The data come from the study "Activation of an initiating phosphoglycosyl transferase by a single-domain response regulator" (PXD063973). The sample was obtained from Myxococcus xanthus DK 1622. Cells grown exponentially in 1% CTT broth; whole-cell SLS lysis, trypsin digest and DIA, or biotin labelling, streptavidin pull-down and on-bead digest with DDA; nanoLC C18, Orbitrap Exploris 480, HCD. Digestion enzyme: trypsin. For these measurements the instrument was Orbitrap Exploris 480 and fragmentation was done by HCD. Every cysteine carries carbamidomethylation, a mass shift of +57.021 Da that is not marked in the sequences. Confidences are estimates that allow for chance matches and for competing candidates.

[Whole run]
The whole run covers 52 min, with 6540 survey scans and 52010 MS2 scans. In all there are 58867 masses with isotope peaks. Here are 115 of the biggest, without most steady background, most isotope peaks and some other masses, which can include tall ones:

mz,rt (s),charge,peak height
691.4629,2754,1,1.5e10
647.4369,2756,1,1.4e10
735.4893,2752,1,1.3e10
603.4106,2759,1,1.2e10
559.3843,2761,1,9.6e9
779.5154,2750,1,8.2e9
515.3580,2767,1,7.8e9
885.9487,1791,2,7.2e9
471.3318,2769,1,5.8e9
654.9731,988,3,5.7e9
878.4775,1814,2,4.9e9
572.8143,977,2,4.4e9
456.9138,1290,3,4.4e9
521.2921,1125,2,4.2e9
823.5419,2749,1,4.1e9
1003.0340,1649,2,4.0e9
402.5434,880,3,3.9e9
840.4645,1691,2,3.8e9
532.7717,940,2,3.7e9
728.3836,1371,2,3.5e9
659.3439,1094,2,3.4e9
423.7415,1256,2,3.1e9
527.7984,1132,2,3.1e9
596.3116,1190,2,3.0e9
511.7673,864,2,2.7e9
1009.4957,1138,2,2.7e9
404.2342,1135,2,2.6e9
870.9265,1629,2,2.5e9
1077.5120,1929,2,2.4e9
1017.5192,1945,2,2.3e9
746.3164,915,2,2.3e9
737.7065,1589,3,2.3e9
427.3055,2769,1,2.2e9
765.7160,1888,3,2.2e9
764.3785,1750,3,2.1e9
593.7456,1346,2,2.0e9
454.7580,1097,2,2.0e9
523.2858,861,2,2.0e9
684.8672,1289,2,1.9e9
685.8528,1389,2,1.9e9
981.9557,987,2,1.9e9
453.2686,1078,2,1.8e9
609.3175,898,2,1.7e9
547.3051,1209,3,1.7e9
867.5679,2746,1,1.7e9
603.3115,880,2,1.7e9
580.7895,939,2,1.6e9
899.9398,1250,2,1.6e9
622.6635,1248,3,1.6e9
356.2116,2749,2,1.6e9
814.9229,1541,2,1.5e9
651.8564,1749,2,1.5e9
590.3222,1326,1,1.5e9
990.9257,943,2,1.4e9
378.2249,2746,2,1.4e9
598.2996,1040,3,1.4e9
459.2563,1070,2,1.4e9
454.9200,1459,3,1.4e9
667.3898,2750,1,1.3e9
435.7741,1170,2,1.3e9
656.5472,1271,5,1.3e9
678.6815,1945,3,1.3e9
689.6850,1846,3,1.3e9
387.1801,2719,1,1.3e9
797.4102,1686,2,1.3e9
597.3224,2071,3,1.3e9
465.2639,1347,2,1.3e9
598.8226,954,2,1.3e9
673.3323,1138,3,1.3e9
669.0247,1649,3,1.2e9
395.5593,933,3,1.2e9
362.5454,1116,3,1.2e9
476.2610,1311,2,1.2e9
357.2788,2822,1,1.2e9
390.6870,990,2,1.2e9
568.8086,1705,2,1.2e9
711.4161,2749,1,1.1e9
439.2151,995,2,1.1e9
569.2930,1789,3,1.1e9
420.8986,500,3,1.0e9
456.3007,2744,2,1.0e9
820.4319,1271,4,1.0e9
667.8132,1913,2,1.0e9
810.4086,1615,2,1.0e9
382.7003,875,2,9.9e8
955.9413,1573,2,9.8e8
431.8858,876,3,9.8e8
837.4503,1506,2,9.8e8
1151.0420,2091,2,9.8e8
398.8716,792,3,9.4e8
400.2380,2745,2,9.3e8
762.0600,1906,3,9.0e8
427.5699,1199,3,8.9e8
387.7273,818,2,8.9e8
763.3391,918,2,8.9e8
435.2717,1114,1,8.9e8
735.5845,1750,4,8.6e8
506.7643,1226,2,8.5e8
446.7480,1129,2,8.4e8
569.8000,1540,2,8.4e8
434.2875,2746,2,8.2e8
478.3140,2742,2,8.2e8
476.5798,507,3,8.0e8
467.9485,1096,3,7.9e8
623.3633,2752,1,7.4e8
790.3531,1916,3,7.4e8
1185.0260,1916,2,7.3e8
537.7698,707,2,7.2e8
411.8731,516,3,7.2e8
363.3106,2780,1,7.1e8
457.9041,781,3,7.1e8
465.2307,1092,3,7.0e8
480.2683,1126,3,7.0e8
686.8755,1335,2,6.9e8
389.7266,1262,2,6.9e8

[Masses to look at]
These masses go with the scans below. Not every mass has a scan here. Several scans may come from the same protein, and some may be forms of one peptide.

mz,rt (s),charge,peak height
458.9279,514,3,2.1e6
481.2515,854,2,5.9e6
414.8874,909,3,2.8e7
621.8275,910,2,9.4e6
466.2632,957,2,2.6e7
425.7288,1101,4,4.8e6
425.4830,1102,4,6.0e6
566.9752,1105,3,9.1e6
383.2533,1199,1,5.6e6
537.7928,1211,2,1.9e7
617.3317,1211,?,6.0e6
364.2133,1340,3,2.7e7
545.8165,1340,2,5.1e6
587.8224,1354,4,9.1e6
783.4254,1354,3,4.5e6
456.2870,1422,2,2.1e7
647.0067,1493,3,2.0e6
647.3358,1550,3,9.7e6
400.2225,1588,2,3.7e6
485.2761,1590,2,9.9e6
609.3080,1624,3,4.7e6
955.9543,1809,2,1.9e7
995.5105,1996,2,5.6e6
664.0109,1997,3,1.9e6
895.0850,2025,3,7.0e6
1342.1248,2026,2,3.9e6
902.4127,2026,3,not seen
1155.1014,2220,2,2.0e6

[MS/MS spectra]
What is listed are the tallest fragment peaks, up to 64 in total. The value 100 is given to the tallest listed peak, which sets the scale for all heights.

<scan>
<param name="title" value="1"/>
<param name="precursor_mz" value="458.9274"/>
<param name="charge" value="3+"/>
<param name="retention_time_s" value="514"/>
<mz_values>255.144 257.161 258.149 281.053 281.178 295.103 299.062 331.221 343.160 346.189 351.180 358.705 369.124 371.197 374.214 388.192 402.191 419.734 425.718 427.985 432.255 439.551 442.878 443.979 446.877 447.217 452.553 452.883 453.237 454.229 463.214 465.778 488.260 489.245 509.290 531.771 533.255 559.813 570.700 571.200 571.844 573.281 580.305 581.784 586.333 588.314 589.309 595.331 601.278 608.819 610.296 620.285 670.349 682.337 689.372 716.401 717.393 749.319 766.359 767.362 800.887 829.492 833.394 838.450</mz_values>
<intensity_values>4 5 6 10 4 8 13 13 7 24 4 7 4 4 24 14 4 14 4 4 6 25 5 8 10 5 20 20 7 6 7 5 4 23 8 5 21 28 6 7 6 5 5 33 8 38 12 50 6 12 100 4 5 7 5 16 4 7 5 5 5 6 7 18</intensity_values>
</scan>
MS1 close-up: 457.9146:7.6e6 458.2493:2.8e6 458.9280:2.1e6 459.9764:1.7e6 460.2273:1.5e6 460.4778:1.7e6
Explained peaks:
y4: 374.214
y5 +D: 489.245
y6 +V: 588.314
y7 +K: 716.401
y7++: 358.705
y8 +L: 829.492
y9++ +T: 465.778
y10++ +S: 509.290
y11++ +T: 559.813
y12++ +A: 595.331
b3 +GKA: 257.161
y12-H2O++: 586.333
VDGA internal: 343.160
Peptide: GKATSTLKVDGAAR
Posterior probability: 99%

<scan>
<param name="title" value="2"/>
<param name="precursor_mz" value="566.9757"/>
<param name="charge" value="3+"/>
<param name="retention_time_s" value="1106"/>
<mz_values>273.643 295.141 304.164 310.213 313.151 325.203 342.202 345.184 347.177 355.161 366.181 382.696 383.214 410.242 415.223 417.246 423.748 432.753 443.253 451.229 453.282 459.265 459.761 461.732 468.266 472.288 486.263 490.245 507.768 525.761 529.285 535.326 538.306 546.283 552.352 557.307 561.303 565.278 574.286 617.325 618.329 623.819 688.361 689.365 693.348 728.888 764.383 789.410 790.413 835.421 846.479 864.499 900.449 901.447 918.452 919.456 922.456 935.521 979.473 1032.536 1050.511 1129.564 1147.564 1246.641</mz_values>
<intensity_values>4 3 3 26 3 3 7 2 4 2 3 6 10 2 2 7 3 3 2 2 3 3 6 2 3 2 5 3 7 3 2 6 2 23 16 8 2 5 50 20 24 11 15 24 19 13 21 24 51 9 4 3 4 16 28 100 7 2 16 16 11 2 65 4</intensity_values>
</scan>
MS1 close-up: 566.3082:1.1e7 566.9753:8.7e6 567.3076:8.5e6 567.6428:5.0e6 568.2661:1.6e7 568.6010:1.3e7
Explained peaks:
y3 +HAR: 383.214
y4 +Y: 546.283
y4++: 273.643
y5 +F: 693.348
y5++: 347.177
y6 +A: 764.383
y6++: 382.696
y7 +A: 835.421
y8 +S: 922.456
y8++: 461.732
y9 +G: 979.473
y9++: 490.245
y10 +A: 1050.511
y10++: 525.761
y11 +P: 1147.564
y11++: 574.286
y12 +V: 1246.641
y12++: 623.819
y14++ +PL: 728.888
y14+++: 486.263
b4: 453.282
b5 +V: 552.352
b6++ +P: 325.203
b9 +AGS: 864.499
b9++: 432.753
b10 +A: 935.521
b10++: 468.266
y11-H2O: 1129.564
y11-H2O++: 565.278
b5-NH3: 535.326
b9-H2O: 846.479
b9-H2O++: 423.748
b10-H2O++: 459.265
b10-NH3++: 459.761
prec-NH3+++: 561.303
PLV internal: 310.213
PAGS internal: 313.151
Peptide: NKPLVPAGSAAFYHAR
Posterior probability: 99%
Likely interfering peptide: VLETAAELER/2 at m/z 565.81, with y2 304.164, b3 342.202, y3 417.246, b4 443.253, y5 617.325, y6 688.361, y7 789.410, y8 918.452

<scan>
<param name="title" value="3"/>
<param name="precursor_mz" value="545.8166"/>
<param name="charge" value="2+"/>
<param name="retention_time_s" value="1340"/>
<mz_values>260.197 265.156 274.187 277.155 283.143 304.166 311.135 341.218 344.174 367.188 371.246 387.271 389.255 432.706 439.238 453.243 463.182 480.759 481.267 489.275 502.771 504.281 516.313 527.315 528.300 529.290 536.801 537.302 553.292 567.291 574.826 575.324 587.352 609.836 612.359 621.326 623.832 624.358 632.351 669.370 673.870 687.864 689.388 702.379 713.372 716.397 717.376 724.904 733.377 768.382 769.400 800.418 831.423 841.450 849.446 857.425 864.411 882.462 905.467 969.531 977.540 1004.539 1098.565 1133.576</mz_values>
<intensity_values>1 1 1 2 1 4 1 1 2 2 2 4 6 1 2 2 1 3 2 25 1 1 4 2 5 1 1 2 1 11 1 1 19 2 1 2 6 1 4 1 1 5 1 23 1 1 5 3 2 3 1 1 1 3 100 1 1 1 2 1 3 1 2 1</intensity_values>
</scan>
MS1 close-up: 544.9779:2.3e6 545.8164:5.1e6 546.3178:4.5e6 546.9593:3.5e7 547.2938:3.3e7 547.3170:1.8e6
Explained peaks:
y2 +VR: 274.187
y3 +L: 387.271
y4 +E: 516.313
y5 +A: 587.352
y6 +D: 702.379
y7 +F: 849.446
y8 +K: 977.540
y8++: 489.275
b3 +LKF: 389.255
b4 +D: 504.281
b5 +A: 575.324
y8-NH3++: 480.759
b3-H2O: 371.246
b6-NH3++: 344.174
b7-NH3: 800.418
prec-NH3++: 537.302
FDAE internal: 463.182
Peptide: LKFDAELVR
Posterior probability: 99%

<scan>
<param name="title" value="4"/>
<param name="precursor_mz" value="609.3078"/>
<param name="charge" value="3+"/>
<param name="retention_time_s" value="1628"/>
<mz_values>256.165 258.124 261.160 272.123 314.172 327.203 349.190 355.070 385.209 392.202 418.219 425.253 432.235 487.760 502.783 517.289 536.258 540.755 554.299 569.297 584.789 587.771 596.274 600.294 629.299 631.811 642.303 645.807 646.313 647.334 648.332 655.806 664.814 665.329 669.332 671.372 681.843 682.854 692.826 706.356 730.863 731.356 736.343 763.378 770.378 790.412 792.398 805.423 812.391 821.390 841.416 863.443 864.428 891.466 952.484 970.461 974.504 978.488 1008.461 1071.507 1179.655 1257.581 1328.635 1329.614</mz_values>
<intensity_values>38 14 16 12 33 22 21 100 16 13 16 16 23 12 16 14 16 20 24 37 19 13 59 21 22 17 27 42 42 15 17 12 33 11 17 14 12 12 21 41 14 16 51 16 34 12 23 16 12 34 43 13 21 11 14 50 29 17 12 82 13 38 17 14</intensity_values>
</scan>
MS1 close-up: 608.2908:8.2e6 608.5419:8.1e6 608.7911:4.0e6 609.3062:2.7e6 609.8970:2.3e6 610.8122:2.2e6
Explained peaks:
y4: 554.299
y5 +D: 669.332
y6 +T: 770.378
y7 +A: 841.416
y8 +E: 970.461
y9 +T: 1071.507
y9++: 536.258
y10 +W: 1257.581
y10++: 629.299
y11 +A: 1328.635
y11++: 664.814
y14++ +AAL: 792.398
b3 +LEA: 314.172
b4 +A: 385.209
y11-H2O++: 655.806
AAL internal: 256.165
EAA internal: 272.123
AALA internal: 327.203
Peptide: LEAALAWTEATDEHIR
Posterior probability: 99%
Likely interfering peptide: NKDFTDRDAQVLGLSTDSEFVHHAWR/5 at m/z 609.70, with y3 432.235, y4 569.297, y5 706.356, y6 805.423

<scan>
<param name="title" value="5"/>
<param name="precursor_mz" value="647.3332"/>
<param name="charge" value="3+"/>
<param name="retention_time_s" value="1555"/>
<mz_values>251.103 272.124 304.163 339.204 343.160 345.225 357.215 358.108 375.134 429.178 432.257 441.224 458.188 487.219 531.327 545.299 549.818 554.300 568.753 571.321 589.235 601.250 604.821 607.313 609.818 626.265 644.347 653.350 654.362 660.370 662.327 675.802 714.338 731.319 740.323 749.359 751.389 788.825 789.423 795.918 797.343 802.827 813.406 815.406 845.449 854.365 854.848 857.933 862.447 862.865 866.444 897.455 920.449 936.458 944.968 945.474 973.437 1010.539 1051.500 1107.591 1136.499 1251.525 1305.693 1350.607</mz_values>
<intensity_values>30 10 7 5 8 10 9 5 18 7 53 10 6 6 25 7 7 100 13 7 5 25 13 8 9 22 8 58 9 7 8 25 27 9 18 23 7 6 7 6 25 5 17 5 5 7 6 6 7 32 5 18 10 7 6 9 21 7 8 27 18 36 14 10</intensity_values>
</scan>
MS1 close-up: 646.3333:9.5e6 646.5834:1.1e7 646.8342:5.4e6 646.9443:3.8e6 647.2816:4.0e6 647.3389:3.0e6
Explained peaks:
y3 +GLR: 345.225
y5 +EA: 545.299
y9: 897.455
y10 +L: 1010.539
y11 +P: 1107.591
y11++: 554.300
y12++ +T: 604.821
y13 +P: 1305.693
y13++: 653.350
y16++ +N[Deamidated]GI: 795.918
y17++ +V: 845.449
b2 +SY: 251.103
y13-H2O++: 644.347
VN[Deamidated]G internal: 272.124
Peptide: SYVN[Deamidated]GIPTPLGGTHEAGLR
Posterior probability: 95%

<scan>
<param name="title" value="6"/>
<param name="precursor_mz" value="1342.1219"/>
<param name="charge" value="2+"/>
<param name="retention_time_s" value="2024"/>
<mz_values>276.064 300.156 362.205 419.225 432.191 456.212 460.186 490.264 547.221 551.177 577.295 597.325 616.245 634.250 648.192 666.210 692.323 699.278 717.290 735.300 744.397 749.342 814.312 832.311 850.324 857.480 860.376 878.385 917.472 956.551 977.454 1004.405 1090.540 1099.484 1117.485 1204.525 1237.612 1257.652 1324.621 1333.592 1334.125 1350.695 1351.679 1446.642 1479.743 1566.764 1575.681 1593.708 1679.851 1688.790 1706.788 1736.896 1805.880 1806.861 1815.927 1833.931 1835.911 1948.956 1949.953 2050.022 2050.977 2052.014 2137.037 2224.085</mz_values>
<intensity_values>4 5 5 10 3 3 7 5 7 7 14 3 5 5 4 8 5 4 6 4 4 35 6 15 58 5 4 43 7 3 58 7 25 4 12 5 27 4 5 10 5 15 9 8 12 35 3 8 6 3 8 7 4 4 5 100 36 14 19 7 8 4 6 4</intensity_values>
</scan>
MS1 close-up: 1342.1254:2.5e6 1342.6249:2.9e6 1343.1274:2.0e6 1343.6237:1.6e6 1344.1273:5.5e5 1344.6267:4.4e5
Explained peaks:
y4: 362.205
y5 +G: 419.225
y6 +A: 490.264
y7 +S: 577.295
y8 +D: 692.323
y9 +G: 749.342
y10 +E: 878.385
y11 +V: 977.454
y12 +I: 1090.540
y13 +F: 1237.612
y14 +L: 1350.695
y15 +E: 1479.743
y16 +S: 1566.764
y17 +L: 1679.851
y18 +G: 1736.896
y19 +P: 1833.931
y19++: 917.472
y20 +D: 1948.956
y21 +T: 2050.022
y22 +S: 2137.037
y23 +S: 2224.085
b3 +LAD: 300.156
b4 +C: 460.186
b5 +S: 547.221
b6 +S: 634.250
b7 +T: 735.300
b8 +D: 850.324
b10 +PG: 1004.405
b11 +L: 1117.485
b12 +S: 1204.525
b14 +EL: 1446.642
b15 +F: 1593.708
b16 +I: 1706.788
b17 +V: 1805.880
y10-H2O: 860.376
y19-H2O: 1815.927
b6-H2O: 616.245
b7-H2O: 717.290
b8-H2O: 832.311
b11-H2O: 1099.484
b16-H2O: 1688.790
a4: 432.191
DC internal: 276.064
PGLSEL internal: 597.325
y20 13C: 1949.953
Peptide: LADCSSTDPGLSELFIVEGDSAGGSAK
Posterior probability: 99%

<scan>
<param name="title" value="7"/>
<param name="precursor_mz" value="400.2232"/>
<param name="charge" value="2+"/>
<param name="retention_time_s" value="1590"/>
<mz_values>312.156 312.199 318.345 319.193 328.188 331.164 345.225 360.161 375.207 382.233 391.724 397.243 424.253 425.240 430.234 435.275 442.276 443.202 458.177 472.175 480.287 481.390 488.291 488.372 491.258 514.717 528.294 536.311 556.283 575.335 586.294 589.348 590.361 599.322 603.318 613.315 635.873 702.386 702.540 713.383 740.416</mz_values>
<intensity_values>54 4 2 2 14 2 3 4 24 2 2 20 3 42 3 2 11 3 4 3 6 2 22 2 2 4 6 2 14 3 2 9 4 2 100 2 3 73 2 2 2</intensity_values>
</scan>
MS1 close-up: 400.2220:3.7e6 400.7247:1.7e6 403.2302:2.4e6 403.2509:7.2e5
Explained peaks:
y3 +MPK: 375.207
y4 +I: 488.291
y5 +D: 603.318
y6 +V: 702.386
b3 +PVD: 312.156
b4 +I: 425.240
b5 +M: 556.283
y5-NH3: 586.294
a4: 397.243
VDI internal: 328.188
DIM internal: 360.161
Peptide: PVDIMPK
Posterior probability: 99%

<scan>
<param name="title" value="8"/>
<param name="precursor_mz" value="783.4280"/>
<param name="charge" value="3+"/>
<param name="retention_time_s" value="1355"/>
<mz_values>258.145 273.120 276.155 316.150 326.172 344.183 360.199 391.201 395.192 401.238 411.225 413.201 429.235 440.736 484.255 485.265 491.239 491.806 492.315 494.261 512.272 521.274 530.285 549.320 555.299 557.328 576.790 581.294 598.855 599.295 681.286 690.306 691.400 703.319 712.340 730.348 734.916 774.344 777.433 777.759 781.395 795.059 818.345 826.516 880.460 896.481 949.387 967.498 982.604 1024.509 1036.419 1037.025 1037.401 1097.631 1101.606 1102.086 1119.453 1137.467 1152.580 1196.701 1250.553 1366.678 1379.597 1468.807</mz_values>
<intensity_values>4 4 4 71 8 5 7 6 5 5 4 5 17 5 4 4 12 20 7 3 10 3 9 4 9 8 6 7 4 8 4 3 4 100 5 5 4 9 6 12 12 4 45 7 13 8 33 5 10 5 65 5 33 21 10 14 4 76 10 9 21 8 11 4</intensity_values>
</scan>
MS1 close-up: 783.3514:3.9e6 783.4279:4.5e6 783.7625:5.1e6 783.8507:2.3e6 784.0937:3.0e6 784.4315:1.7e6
Explained peaks:
y2 +EK: 276.155
y5 +PAL: 557.328
y7 +LR: 826.516
y9 +GV: 982.604
y9++: 491.806
y10 +D: 1097.631
y10++: 549.320
y11 +V: 1196.701
y11++: 598.855
y13++ +GQ: 691.400
y14 +S: 1468.807
y14++: 734.916
b5: 555.299
b7 +PE: 781.395
b7++: 391.201
b8 +V: 880.460
b8++: 440.736
b9 +S: 967.498
b9++: 484.255
b10 +G: 1024.509
b11 +Q: 1152.580
b11++: 576.790
b13 +VD: 1366.678
b14++ +G: 712.340
b17++ +VLR: 896.481
y2-H2O: 258.145
prec-H2O+++: 777.433
prec-NH3+++: 777.759
SGQ internal: 273.120
PEV internal: 326.172
PALE internal: 411.225
PEVS internal: 413.201
Peptide: GRLNNPEVSGQVDGVLRPALEK
Posterior probability: 99%
Likely interfering peptide: SVELTSMDPDMQGR/2 at m/z 783.35, with b3 316.150, y3 360.199, b4 429.235, y4 491.239, b5 530.285, y6 703.319, y7 818.345, y8 949.387, y9 1036.419, y10 1137.467, y11 1250.553, y12 1379.597

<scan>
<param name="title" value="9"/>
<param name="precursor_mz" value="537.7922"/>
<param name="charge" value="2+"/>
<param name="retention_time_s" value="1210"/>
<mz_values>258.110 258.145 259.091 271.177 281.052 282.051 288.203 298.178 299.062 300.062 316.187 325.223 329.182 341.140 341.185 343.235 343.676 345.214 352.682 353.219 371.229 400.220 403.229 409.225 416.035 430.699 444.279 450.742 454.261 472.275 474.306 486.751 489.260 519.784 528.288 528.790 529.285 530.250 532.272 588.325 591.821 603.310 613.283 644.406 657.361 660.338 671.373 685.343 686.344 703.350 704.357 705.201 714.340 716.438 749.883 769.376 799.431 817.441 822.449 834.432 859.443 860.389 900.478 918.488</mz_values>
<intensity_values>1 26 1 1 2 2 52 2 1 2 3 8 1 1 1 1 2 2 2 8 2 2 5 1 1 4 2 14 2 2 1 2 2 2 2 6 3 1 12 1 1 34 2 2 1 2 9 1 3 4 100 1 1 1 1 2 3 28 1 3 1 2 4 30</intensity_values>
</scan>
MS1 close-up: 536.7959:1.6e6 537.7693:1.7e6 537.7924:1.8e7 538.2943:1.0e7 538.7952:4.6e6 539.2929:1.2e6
Explained peaks:
y2 +IR: 288.203
y3 +D: 403.229
y4 +E: 532.272
y5 +A: 603.310
y6 +T: 704.357
y6++: 352.682
y7 +L: 817.441
y7++: 409.225
y8 +T: 918.488
b3 +GVT: 258.145
b4 +L: 371.229
b5 +T: 472.275
y2-NH3: 271.177
y6-H2O: 686.344
y6-H2O++: 343.676
y7-H2O: 799.431
y7-H2O++: 400.220
y8-H2O++: 450.742
b4-H2O: 353.219
b5-H2O: 454.261
b8-H2O: 769.376
a4: 343.235
a5: 444.279
prec-H2O++: 528.790
prec-NH3++: 529.285
TLT-H2O internal: 298.178
TLT internal: 316.187
Peptide: GVTLTAEDIR
Posterior probability: 99%

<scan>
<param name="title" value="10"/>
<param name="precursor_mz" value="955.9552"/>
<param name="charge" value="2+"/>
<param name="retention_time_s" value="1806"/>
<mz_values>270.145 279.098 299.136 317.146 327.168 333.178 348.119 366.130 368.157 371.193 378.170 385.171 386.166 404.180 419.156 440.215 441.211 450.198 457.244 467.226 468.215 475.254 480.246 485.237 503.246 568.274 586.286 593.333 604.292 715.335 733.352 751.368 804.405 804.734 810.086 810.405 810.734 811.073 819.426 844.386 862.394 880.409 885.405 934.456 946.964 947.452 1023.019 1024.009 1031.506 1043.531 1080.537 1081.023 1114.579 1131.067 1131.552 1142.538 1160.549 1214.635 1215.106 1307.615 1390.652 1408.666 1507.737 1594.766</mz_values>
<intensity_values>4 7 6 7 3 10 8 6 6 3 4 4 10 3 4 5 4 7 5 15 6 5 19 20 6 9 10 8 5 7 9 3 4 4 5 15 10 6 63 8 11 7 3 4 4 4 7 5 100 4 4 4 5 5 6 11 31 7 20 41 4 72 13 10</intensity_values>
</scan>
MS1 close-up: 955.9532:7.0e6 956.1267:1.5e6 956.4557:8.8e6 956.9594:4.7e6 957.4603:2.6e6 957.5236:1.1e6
Explained peaks:
y3 +GEK: 333.178
y4 +F: 480.246
y5 +I: 593.333
y7 +PE: 819.426
y8 +D: 934.456
y9 +P: 1031.506
y10 +E: 1160.549
y11 +F: 1307.615
y12 +T: 1408.666
y13 +V: 1507.737
y14 +S: 1594.766
b4: 317.146
b5 +S: 404.180
b6 +V: 503.246
b7 +T: 604.292
b8 +F: 751.368
b9 +E: 880.409
y10-H2O: 1142.538
y12-H2O: 1390.652
b4-H2O: 299.136
b5-H2O: 386.166
b6-H2O: 485.237
b7-H2O: 586.286
b8-H2O: 733.352
b9-H2O: 862.394
a6: 475.254
prec-NH3++: 947.452
TFE internal: 378.170
Peptide: GTGTSVTFEPDPEIFGEK
Posterior probability: 99%

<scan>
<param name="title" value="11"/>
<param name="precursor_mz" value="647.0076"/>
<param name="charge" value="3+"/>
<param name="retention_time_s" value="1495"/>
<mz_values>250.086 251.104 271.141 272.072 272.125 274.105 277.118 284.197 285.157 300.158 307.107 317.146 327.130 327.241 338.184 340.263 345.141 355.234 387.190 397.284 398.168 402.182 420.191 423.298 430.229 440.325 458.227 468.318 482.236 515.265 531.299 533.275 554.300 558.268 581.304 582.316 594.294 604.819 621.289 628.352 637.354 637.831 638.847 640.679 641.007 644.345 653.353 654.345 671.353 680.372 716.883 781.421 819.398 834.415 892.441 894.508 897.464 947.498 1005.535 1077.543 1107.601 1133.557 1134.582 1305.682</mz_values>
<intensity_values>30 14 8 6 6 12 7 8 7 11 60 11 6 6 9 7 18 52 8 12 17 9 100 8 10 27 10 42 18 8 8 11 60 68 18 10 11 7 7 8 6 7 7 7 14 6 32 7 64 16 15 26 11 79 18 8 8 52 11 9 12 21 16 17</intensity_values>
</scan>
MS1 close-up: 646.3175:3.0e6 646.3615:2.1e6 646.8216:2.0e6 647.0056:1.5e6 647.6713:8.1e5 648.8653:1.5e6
Against scan 5, the neutral mass is about 0.98 Da lighter. Recurring here: that scan's b2, y9, y11, y11++, y12++, y13 and y13++.
Explained peaks:
y9: 897.464
y11 +PL: 1107.601
y11++: 554.300
y12++ +T: 604.819
y13 +P: 1305.682
y13++: 653.353
b2 +SY: 251.104
y13-H2O++: 644.345
prec-H2O+++: 641.007
Peptide: SYVNGIPTPLGGTHEAGLR
Posterior probability: 90%
Likely interfering peptide: ASGELYLGYYR/2 at m/z 646.32, with y2 338.184, b4 345.141, b5 458.227, y4 558.268, b6 621.289, y5 671.353, y6 834.415, y7 947.498

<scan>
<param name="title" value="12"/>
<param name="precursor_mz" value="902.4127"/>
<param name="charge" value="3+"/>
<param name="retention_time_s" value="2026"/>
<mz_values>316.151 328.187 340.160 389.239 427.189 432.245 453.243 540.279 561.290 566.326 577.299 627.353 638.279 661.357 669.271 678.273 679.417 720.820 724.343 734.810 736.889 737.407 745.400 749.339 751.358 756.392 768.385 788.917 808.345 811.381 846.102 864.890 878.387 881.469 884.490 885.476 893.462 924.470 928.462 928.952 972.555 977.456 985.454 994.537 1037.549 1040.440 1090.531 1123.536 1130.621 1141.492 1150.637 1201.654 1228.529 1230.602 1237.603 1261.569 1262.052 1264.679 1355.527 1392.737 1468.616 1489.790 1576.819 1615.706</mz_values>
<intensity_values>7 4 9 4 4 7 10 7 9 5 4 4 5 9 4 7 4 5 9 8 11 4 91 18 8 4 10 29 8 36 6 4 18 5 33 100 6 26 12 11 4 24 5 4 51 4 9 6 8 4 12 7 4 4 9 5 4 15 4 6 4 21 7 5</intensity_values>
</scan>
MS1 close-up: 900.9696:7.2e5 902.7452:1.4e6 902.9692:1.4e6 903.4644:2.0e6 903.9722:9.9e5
Explained peaks:
y7: 577.299
y9 +GD: 749.339
y10 +E: 878.387
y11 +V: 977.456
y12 +I: 1090.531
y13 +F: 1237.603
y15++ +E[Cation:Na]L: 751.358
y19++: 928.462
y23++: 1123.536
b13: 1355.527
b14 +L: 1468.616
b15 +F: 1615.706
Peptide: LADCSSTDPGLSELFIVEGDSAGGSAK with a sodium ion in place of a proton (+21.982 Da) (unlocalised)
Posterior probability: 40%
Runners-up: none of these, 60%

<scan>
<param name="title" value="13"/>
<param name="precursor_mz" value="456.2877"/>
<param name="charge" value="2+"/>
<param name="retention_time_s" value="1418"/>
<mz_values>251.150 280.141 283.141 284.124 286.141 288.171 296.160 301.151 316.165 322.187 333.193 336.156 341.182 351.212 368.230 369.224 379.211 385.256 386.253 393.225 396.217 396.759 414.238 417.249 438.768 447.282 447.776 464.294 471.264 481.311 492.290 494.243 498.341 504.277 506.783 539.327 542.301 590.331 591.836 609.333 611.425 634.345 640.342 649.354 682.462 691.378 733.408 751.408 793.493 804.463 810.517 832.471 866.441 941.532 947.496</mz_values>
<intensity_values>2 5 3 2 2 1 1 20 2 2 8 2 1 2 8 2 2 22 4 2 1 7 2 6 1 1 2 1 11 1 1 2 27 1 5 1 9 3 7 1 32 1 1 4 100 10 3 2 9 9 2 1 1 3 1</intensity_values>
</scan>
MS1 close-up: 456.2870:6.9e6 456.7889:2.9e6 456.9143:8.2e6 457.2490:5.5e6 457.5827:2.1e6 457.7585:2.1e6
Explained peaks:
y3 +PLR: 385.256
y4 +L: 498.341
y5 +I: 611.425
y6 +A: 682.462
y7 +Q: 810.517
b3 +TQA: 301.151
b4 +I: 414.238
y3-NH3: 368.230
y4-NH3: 481.311
y7-NH3: 793.493
b3-H2O: 283.141
b3-NH3: 284.124
prec-H2O++: 447.282
prec-NH3++: 447.776
Peptide: TQAILPLR
Posterior probability: 99%
Likely interfering peptide: ADVAAHITGTVWK/3 at m/z 456.91, with b3 286.141, y2 333.193, y5 590.331, y6 691.378, y7 804.463

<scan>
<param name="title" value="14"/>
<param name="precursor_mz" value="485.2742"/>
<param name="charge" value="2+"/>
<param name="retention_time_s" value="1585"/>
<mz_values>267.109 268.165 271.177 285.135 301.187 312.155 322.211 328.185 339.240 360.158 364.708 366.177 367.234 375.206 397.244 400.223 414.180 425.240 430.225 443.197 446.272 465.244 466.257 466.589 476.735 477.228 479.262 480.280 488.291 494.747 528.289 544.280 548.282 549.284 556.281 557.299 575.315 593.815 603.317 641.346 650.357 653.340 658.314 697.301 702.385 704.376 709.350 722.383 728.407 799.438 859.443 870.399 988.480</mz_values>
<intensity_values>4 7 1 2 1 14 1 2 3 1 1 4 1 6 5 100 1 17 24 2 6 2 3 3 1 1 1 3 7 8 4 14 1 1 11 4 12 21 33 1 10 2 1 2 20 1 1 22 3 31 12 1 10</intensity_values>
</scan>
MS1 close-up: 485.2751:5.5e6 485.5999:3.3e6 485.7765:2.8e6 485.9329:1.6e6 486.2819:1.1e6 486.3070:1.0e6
Against scan 7, the neutral mass is about 170.10 Da heavier. Recurring here: scan 7's y3, y4, y5 and y6.
Explained peaks:
y3 +MPK: 375.206
y4 +I: 488.291
y5 +D: 603.317
y6 +V: 702.385
y7 +P: 799.438
y7++: 400.223
b3 +GIP: 268.165
b4 +V: 367.234
a4: 339.240
PVD internal: 312.155
VDI internal: 328.185
DIM internal: 360.158
IPVD internal: 425.240
PVDIM internal: 556.281
Peptide: GIPVDIMPK
Posterior probability: 99%
Likely interfering peptide: GPLVVEHFESALR/3 at m/z 485.27, with y4 446.272, y5 575.315, y6 722.383, y7 859.443, y8 988.480

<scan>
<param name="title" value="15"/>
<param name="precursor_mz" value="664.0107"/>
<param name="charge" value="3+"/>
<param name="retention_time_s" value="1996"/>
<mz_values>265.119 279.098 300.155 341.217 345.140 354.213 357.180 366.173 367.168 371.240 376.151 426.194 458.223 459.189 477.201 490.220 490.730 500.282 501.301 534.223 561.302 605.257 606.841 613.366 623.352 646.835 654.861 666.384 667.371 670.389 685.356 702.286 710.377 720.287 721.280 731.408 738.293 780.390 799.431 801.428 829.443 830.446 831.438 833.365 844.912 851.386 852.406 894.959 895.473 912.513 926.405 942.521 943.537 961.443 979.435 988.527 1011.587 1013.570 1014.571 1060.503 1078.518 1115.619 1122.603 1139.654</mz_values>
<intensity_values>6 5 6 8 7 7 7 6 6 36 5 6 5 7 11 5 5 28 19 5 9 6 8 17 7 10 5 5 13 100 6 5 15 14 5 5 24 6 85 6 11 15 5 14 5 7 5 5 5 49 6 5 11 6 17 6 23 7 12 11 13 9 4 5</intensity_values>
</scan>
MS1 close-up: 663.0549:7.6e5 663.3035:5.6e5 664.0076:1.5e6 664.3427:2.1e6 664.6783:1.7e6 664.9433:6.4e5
Explained peaks:
y3 +PVR: 371.240
y4 +E: 500.282
y5 +L: 613.366
y6 +G: 670.389
y7 +E: 799.431
y8 +L: 912.513
y9 +V: 1011.587
b7: 738.293
b8 +I: 851.386
b9 +Q: 979.435
y3-NH3: 354.213
b3-H2O: 376.151
b4-H2O: 477.201
b5-H2O: 534.223
b6-H2O: 605.257
b7-H2O: 720.287
b8-H2O: 833.365
b10-H2O: 1060.503
TY internal: 265.119
ADI internal: 300.155
IQV internal: 341.217
TGAD internal: 345.140
Peptide: ETYTGADIQVLEGLEPVR
Posterior probability: 99%

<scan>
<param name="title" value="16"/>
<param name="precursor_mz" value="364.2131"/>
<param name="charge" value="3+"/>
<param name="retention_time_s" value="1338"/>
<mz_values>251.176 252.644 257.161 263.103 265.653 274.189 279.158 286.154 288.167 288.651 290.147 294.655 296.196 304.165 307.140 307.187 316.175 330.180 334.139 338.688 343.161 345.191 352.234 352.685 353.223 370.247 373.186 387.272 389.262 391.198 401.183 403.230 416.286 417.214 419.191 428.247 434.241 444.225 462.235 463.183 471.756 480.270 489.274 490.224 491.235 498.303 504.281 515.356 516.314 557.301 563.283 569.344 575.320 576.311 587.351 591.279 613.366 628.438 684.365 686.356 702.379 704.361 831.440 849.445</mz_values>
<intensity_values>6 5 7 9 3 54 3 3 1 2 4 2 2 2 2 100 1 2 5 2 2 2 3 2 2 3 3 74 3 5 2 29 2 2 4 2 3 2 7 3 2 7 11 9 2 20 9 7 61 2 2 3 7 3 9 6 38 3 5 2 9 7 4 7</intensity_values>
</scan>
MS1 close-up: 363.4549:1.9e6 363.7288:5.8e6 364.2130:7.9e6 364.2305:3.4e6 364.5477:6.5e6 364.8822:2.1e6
The same neutral mass as scan 3, at another charge and at about the same time. Shared peaks include scan 3's b5, y2, y3, y4, y5, y6, y7 and y8++.
Explained peaks:
y2 +VR: 274.189
y3 +L: 387.272
y4 +E: 516.314
y5 +A: 587.351
y6 +D: 702.379
y7 +F: 849.445
y8++ +K: 489.274
b4: 504.281
b4++: 252.644
b5 +A: 575.320
b5++: 288.167
b6 +E: 704.361
b6++: 352.685
y2-NH3: 257.161
y3-NH3: 370.247
y4-H2O: 498.303
y5-H2O: 569.344
y6-H2O: 684.365
y7-H2O: 831.440
y8-H2O++: 480.270
b5-H2O++: 279.158
b6-H2O: 686.356
FD internal: 263.103
FDA internal: 334.139
KFD internal: 391.198
KFDA internal: 462.235
FDAE internal: 463.183
Peptide: LKFDAELVR
Posterior probability: 99%

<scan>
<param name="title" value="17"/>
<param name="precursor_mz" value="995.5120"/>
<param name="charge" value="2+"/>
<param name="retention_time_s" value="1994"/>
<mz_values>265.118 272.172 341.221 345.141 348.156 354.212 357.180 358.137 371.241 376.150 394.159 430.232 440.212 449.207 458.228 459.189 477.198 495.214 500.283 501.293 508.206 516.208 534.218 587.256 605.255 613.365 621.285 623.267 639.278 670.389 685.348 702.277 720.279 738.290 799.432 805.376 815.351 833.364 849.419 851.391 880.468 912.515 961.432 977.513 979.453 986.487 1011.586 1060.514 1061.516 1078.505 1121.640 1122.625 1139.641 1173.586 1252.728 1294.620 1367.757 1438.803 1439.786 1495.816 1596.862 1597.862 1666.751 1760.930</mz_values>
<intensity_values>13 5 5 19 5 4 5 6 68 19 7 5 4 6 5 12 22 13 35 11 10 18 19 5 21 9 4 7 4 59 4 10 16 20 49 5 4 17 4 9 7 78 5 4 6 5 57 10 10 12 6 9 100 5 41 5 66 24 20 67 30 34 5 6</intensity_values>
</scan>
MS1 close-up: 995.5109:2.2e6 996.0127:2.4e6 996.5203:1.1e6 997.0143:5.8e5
Same neutral mass as scan 15, at another charge and at about the same time. The peaks in common include that scan's b7, y3, y4, y5, y6, y7, y8 and y9.
Explained peaks:
y3 +PVR: 371.241
y4 +E: 500.283
y5 +L: 613.365
y6 +G: 670.389
y7 +E: 799.432
y8 +L: 912.515
y9 +V: 1011.586
y10 +Q: 1139.641
y11 +I: 1252.728
y12 +D: 1367.757
y13 +A: 1438.803
y14 +G: 1495.816
y15 +T: 1596.862
y16++ +Y: 880.468
b3 +ETY: 394.159
b4 +T: 495.214
b6 +GA: 623.267
b7 +D: 738.290
b10 +IQV: 1078.505
y3-NH3: 354.212
y10-H2O: 1121.640
y10-NH3: 1122.625
b3-H2O: 376.150
b4-H2O: 477.198
b5-H2O: 534.218
b6-H2O: 605.255
b7-H2O: 720.279
b8-H2O: 833.364
b9-H2O: 961.432
b11-H2O: 1173.586
TY internal: 265.118
IQV internal: 341.221
TGAD internal: 345.141
DIQ internal: 357.180
y15 13C: 1597.862
Peptide: ETYTGADIQVLEGLEPVR
Posterior probability: 99%

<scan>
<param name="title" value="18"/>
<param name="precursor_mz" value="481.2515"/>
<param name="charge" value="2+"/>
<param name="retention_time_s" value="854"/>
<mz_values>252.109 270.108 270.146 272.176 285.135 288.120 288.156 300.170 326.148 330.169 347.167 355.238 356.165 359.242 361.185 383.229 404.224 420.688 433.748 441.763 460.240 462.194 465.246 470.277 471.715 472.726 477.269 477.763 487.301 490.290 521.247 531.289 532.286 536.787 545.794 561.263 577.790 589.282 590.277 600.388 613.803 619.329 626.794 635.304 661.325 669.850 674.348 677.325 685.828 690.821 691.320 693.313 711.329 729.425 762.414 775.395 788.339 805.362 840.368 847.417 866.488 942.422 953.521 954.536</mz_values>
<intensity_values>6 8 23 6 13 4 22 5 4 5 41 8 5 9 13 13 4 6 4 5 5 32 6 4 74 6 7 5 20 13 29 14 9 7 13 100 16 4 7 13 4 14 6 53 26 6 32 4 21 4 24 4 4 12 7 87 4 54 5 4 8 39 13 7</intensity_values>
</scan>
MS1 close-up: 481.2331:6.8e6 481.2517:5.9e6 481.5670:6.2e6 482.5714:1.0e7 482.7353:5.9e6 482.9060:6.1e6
Explained peaks:
y3 +N[Deamidated]GR: 347.167
y4 +D: 462.194
y5 +V: 561.263
y6 +I: 674.348
y7 +T: 775.395
b3 +SVT: 288.156
b3-H2O: 270.146
b4-H2O: 383.229
Peptide: SVTIVDN[Deamidated]GR
Posterior probability: 95%

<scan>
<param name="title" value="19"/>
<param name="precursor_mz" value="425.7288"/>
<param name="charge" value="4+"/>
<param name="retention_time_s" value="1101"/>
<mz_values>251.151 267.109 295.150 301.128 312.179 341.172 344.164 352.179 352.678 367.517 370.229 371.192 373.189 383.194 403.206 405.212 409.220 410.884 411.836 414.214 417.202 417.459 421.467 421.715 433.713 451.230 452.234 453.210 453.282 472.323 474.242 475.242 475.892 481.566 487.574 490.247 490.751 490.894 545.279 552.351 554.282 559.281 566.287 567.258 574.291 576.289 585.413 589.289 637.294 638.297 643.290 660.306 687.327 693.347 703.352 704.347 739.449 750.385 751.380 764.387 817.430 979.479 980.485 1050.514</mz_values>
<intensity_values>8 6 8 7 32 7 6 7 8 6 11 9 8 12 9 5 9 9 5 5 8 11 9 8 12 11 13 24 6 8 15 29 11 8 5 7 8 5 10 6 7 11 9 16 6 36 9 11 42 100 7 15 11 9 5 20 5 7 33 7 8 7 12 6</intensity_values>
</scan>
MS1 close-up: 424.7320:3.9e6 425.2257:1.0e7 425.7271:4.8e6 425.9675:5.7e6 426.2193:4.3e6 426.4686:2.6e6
Explained peaks:
y5: 693.347
y6 +A: 764.387
y9 +GSA: 979.479
y9++: 490.247
y10 +A: 1050.514
y11++ +P: 574.291
y11+++: 383.194
b4: 453.282
b5 +V: 552.351
y9++ 13C: 490.751
y9 13C: 980.485
Peptide: NKPLVPAGSAAFYHAR picked at isotope +1
Posterior probability: 20%
Runners-up: N[Deamidated]KPLVPAGSAAFYHAR, 10%; none of these, 70%

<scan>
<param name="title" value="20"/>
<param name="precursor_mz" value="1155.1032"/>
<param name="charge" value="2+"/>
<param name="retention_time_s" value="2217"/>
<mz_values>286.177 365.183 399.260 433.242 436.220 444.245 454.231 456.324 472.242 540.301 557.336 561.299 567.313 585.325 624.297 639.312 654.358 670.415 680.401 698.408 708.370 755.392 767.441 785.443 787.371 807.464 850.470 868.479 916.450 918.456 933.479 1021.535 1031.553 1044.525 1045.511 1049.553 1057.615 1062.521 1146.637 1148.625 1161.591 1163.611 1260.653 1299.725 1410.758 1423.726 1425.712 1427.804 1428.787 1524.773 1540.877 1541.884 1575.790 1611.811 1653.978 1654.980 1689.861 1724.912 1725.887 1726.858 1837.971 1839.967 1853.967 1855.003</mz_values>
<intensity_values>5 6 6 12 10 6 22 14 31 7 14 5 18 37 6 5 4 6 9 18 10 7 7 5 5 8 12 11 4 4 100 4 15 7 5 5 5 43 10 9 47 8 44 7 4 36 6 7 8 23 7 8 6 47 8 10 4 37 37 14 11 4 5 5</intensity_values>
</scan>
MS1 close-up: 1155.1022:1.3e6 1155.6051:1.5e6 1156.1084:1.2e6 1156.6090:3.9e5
Explained peaks:
y4: 433.242
y5 +Q: 561.299
y6 +F: 708.370
y8 +PQ: 933.479
y9 +E: 1062.521
y10 +V: 1161.591
y11 +V: 1260.653
y12 +Y: 1423.726
y13 +T: 1524.773
y14 +S: 1611.811
y16 +IL: 1837.971
b5: 472.242
b6 +I: 585.325
b7 +L: 698.408
b8 +S: 785.443
b10 +TY: 1049.553
b11 +V: 1148.625
y8-NH3: 916.450
y9-H2O: 1044.525
b5-H2O: 454.231
b6-H2O: 567.313
b7-H2O: 680.401
b8-H2O: 767.441
b9-H2O: 868.479
b10-H2O: 1031.553
a5: 444.245
a7: 670.415
ITA internal: 286.177
ITAI internal: 399.260
Peptide: EGITAILSTYVVEPQFQGQTK
Posterior probability: 99%

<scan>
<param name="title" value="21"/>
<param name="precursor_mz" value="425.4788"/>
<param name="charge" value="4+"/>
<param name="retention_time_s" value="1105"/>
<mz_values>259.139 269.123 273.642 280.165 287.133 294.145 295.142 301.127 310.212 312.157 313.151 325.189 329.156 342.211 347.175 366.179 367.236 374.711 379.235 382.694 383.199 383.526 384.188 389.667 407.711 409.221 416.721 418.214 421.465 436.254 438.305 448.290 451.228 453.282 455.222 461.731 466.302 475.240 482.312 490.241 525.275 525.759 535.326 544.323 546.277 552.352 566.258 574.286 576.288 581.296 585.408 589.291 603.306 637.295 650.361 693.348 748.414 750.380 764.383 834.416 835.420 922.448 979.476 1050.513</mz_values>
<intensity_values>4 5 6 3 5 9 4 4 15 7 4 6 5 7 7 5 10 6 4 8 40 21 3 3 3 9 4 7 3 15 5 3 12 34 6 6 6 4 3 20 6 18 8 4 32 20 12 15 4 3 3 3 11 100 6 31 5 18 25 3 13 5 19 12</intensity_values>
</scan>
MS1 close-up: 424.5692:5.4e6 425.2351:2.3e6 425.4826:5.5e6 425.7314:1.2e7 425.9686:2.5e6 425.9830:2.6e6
The same neutral mass as scan 2, at another charge and at about the same time. Recurring here: that scan's y7, y8, y8++, y9, y9++, y10, y10++ and y11++.
Explained peaks:
y4: 546.277
y4++: 273.642
y5 +F: 693.348
y5++: 347.175
y6 +A: 764.383
y6++: 382.694
y7 +A: 835.420
y7++: 418.214
y8 +S: 922.448
y8++: 461.731
y9 +G: 979.476
y9++: 490.241
y10 +A: 1050.513
y10++: 525.759
y11++ +P: 574.286
b4: 453.282
b5 +V: 552.352
b4-NH3: 436.254
b5-NH3: 535.326
AGSA internal: 287.133
YH internal: 301.127
PLV internal: 310.212
PAGS internal: 313.151
VPAG internal: 325.189
PAGSA internal: 384.188
KPLV internal: 438.305
PAGSAA internal: 455.222
Peptide: NKPLVPAGSAAFYHAR
Posterior probability: 90%

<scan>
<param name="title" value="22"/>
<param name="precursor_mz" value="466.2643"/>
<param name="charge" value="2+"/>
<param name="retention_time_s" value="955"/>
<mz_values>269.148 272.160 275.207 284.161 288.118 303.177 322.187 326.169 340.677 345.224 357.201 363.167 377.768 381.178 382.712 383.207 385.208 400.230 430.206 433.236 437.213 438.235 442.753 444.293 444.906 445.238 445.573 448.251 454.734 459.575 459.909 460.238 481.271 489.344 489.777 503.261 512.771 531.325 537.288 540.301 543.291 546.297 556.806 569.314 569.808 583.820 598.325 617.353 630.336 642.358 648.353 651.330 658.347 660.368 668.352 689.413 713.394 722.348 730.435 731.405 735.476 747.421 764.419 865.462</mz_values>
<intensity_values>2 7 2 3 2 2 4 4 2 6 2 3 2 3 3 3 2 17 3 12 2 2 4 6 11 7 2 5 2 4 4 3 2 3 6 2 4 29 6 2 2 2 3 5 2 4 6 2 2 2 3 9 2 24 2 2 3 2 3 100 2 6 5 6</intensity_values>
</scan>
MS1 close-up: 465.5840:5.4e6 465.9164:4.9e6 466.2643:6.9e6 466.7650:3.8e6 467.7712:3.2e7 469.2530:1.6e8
Explained peaks:
y3 +VAR: 345.224
y4 +V: 444.293
y5 +S: 531.325
y6 +E: 660.368
y7 +A: 731.405
b3 +SIA: 272.160
y6-H2O: 642.358
y7-H2O: 713.394
y7-H2O++: 357.201
AES internal: 288.118
Peptide: SIAESVVAR
Posterior probability: 99%
Likely interfering peptide: EVSTLTLNHPGAR/3 at m/z 465.58, with y3 303.177, y4 400.230, y5 537.288, y6 651.330, y7 764.419, y8 865.462

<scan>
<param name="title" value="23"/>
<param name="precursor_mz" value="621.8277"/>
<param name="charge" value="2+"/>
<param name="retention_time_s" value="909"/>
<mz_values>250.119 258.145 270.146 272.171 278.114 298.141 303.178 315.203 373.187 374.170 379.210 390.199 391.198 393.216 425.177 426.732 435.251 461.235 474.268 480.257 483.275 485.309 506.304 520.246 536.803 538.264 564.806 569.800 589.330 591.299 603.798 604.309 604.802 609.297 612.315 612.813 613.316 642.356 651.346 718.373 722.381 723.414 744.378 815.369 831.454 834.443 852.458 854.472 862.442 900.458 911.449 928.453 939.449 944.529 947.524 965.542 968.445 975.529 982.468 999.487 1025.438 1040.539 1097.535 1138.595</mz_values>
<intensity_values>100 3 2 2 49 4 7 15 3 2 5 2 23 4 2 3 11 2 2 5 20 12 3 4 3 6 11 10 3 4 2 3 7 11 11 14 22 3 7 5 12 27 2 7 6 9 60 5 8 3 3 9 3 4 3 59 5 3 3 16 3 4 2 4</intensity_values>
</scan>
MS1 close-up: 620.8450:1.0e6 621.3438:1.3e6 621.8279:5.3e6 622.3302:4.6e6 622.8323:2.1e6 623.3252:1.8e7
Explained peaks:
y3 +APK: 315.203
y5 +GI: 485.309
y7 +TH: 723.414
y8 +E: 852.458
y8++: 426.732
y9 +I: 965.542
y9++: 483.275
y10++ +Y: 564.806
b2 +NY: 278.114
b3 +I: 391.198
b4 +E: 520.246
b7 +THG: 815.369
b8 +I: 928.453
b9 +A: 999.487
y6-NH3++: 303.178
y8-H2O: 834.443
y9-H2O: 947.524
y9-H2O++: 474.268
b3-H2O: 373.187
b3-NH3: 374.170
b9-NH3: 982.468
a2: 250.119
a8: 900.458
prec-NH3++: 613.316
HGIA internal: 379.210
ETHG internal: 425.177
Peptide: NYIETHGIAPK
Posterior probability: 99%

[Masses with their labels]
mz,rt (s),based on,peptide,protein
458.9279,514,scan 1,GKATSTLKVDGAAR,DNA topoisomerase (ATP-hydrolyzing) (Q1D9H0)
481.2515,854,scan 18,SVTIVDN[Deamidated]GR,DNA topoisomerase (ATP-hydrolyzing) (Q1D9H0)
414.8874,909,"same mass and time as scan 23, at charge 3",NYIETHGIAPK,DNA topoisomerase (ATP-hydrolyzing) (Q1D9H0)
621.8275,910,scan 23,NYIETHGIAPK,DNA topoisomerase (ATP-hydrolyzing) (Q1D9H0)
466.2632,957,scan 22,SIAESVVAR,DNA topoisomerase (ATP-hydrolyzing) (Q1D9H0)
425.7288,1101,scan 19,NKPLVPAGSAAFYHAR picked at isotope +1 (only a guess),"DNA topoisomerase (ATP-hydrolyzing) (Q1D9H0), if the peptide is right"
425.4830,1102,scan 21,NKPLVPAGSAAFYHAR,DNA topoisomerase (ATP-hydrolyzing) (Q1D9H0)
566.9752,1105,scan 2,NKPLVPAGSAAFYHAR,DNA topoisomerase (ATP-hydrolyzing) (Q1D9H0)
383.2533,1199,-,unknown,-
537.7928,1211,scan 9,GVTLTAEDIR,DNA topoisomerase (ATP-hydrolyzing) (Q1D9H0)
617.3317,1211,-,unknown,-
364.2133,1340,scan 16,LKFDAELVR,DNA topoisomerase (ATP-hydrolyzing) (Q1D9H0)
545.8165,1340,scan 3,LKFDAELVR,DNA topoisomerase (ATP-hydrolyzing) (Q1D9H0)
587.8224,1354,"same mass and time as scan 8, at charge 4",GRLNNPEVSGQVDGVLRPALEK,DNA topoisomerase (ATP-hydrolyzing) (Q1D9H0)
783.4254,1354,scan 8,GRLNNPEVSGQVDGVLRPALEK,DNA topoisomerase (ATP-hydrolyzing) (Q1D9H0)
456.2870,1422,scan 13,TQAILPLR,DNA topoisomerase (ATP-hydrolyzing) (Q1D9H0)
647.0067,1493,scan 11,SYVNGIPTPLGGTHEAGLR,DNA topoisomerase (ATP-hydrolyzing) (Q1D9H0)
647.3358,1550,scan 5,SYVN[Deamidated]GIPTPLGGTHEAGLR,DNA topoisomerase (ATP-hydrolyzing) (Q1D9H0)
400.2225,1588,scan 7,PVDIMPK,DNA topoisomerase (ATP-hydrolyzing) (Q1D9H0)
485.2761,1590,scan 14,GIPVDIMPK,DNA topoisomerase (ATP-hydrolyzing) (Q1D9H0)
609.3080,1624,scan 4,LEAALAWTEATDEHIR,DNA topoisomerase (ATP-hydrolyzing) (Q1D9H0)
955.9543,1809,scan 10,GTGTSVTFEPDPEIFGEK,DNA topoisomerase (ATP-hydrolyzing) (Q1D9H0)
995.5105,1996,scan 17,ETYTGADIQVLEGLEPVR,DNA topoisomerase (ATP-hydrolyzing) (Q1D9H0)
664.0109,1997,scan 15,ETYTGADIQVLEGLEPVR,DNA topoisomerase (ATP-hydrolyzing) (Q1D9H0)
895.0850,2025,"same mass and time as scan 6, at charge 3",LADCSSTDPGLSELFIVEGDSAGGSAK,DNA topoisomerase (ATP-hydrolyzing) (Q1D9H0)
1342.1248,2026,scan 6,LADCSSTDPGLSELFIVEGDSAGGSAK,DNA topoisomerase (ATP-hydrolyzing) (Q1D9H0)
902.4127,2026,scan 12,LADCSSTDPGLSELFIVEGDSAGGSAK with a sodium ion in place of a proton (+21.982 Da) (unlocalised) (only a guess),"DNA topoisomerase (ATP-hydrolyzing) (Q1D9H0), if the peptide is right"
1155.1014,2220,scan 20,EGITAILSTYVVEPQFQGQTK,DNA topoisomerase (ATP-hydrolyzing) (Q1D9H0)

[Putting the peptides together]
- Scans 1, 2, 3, 4, 5, 6, 7, 8, 9, 10, 11, 13, 14, 15, 16, 17, 18, 20, 21, 22 and 23: 17 peptides of DNA topoisomerase (ATP-hydrolyzing) (MXAN_2483, Q1D9H0). These scans cover residues 6-23, 71-88, 151-191, 239-254, 260-294, 303-366, 373-381, 415-441 and 448-455 of its 643 residues. Scans 12 and 19 may belong here too.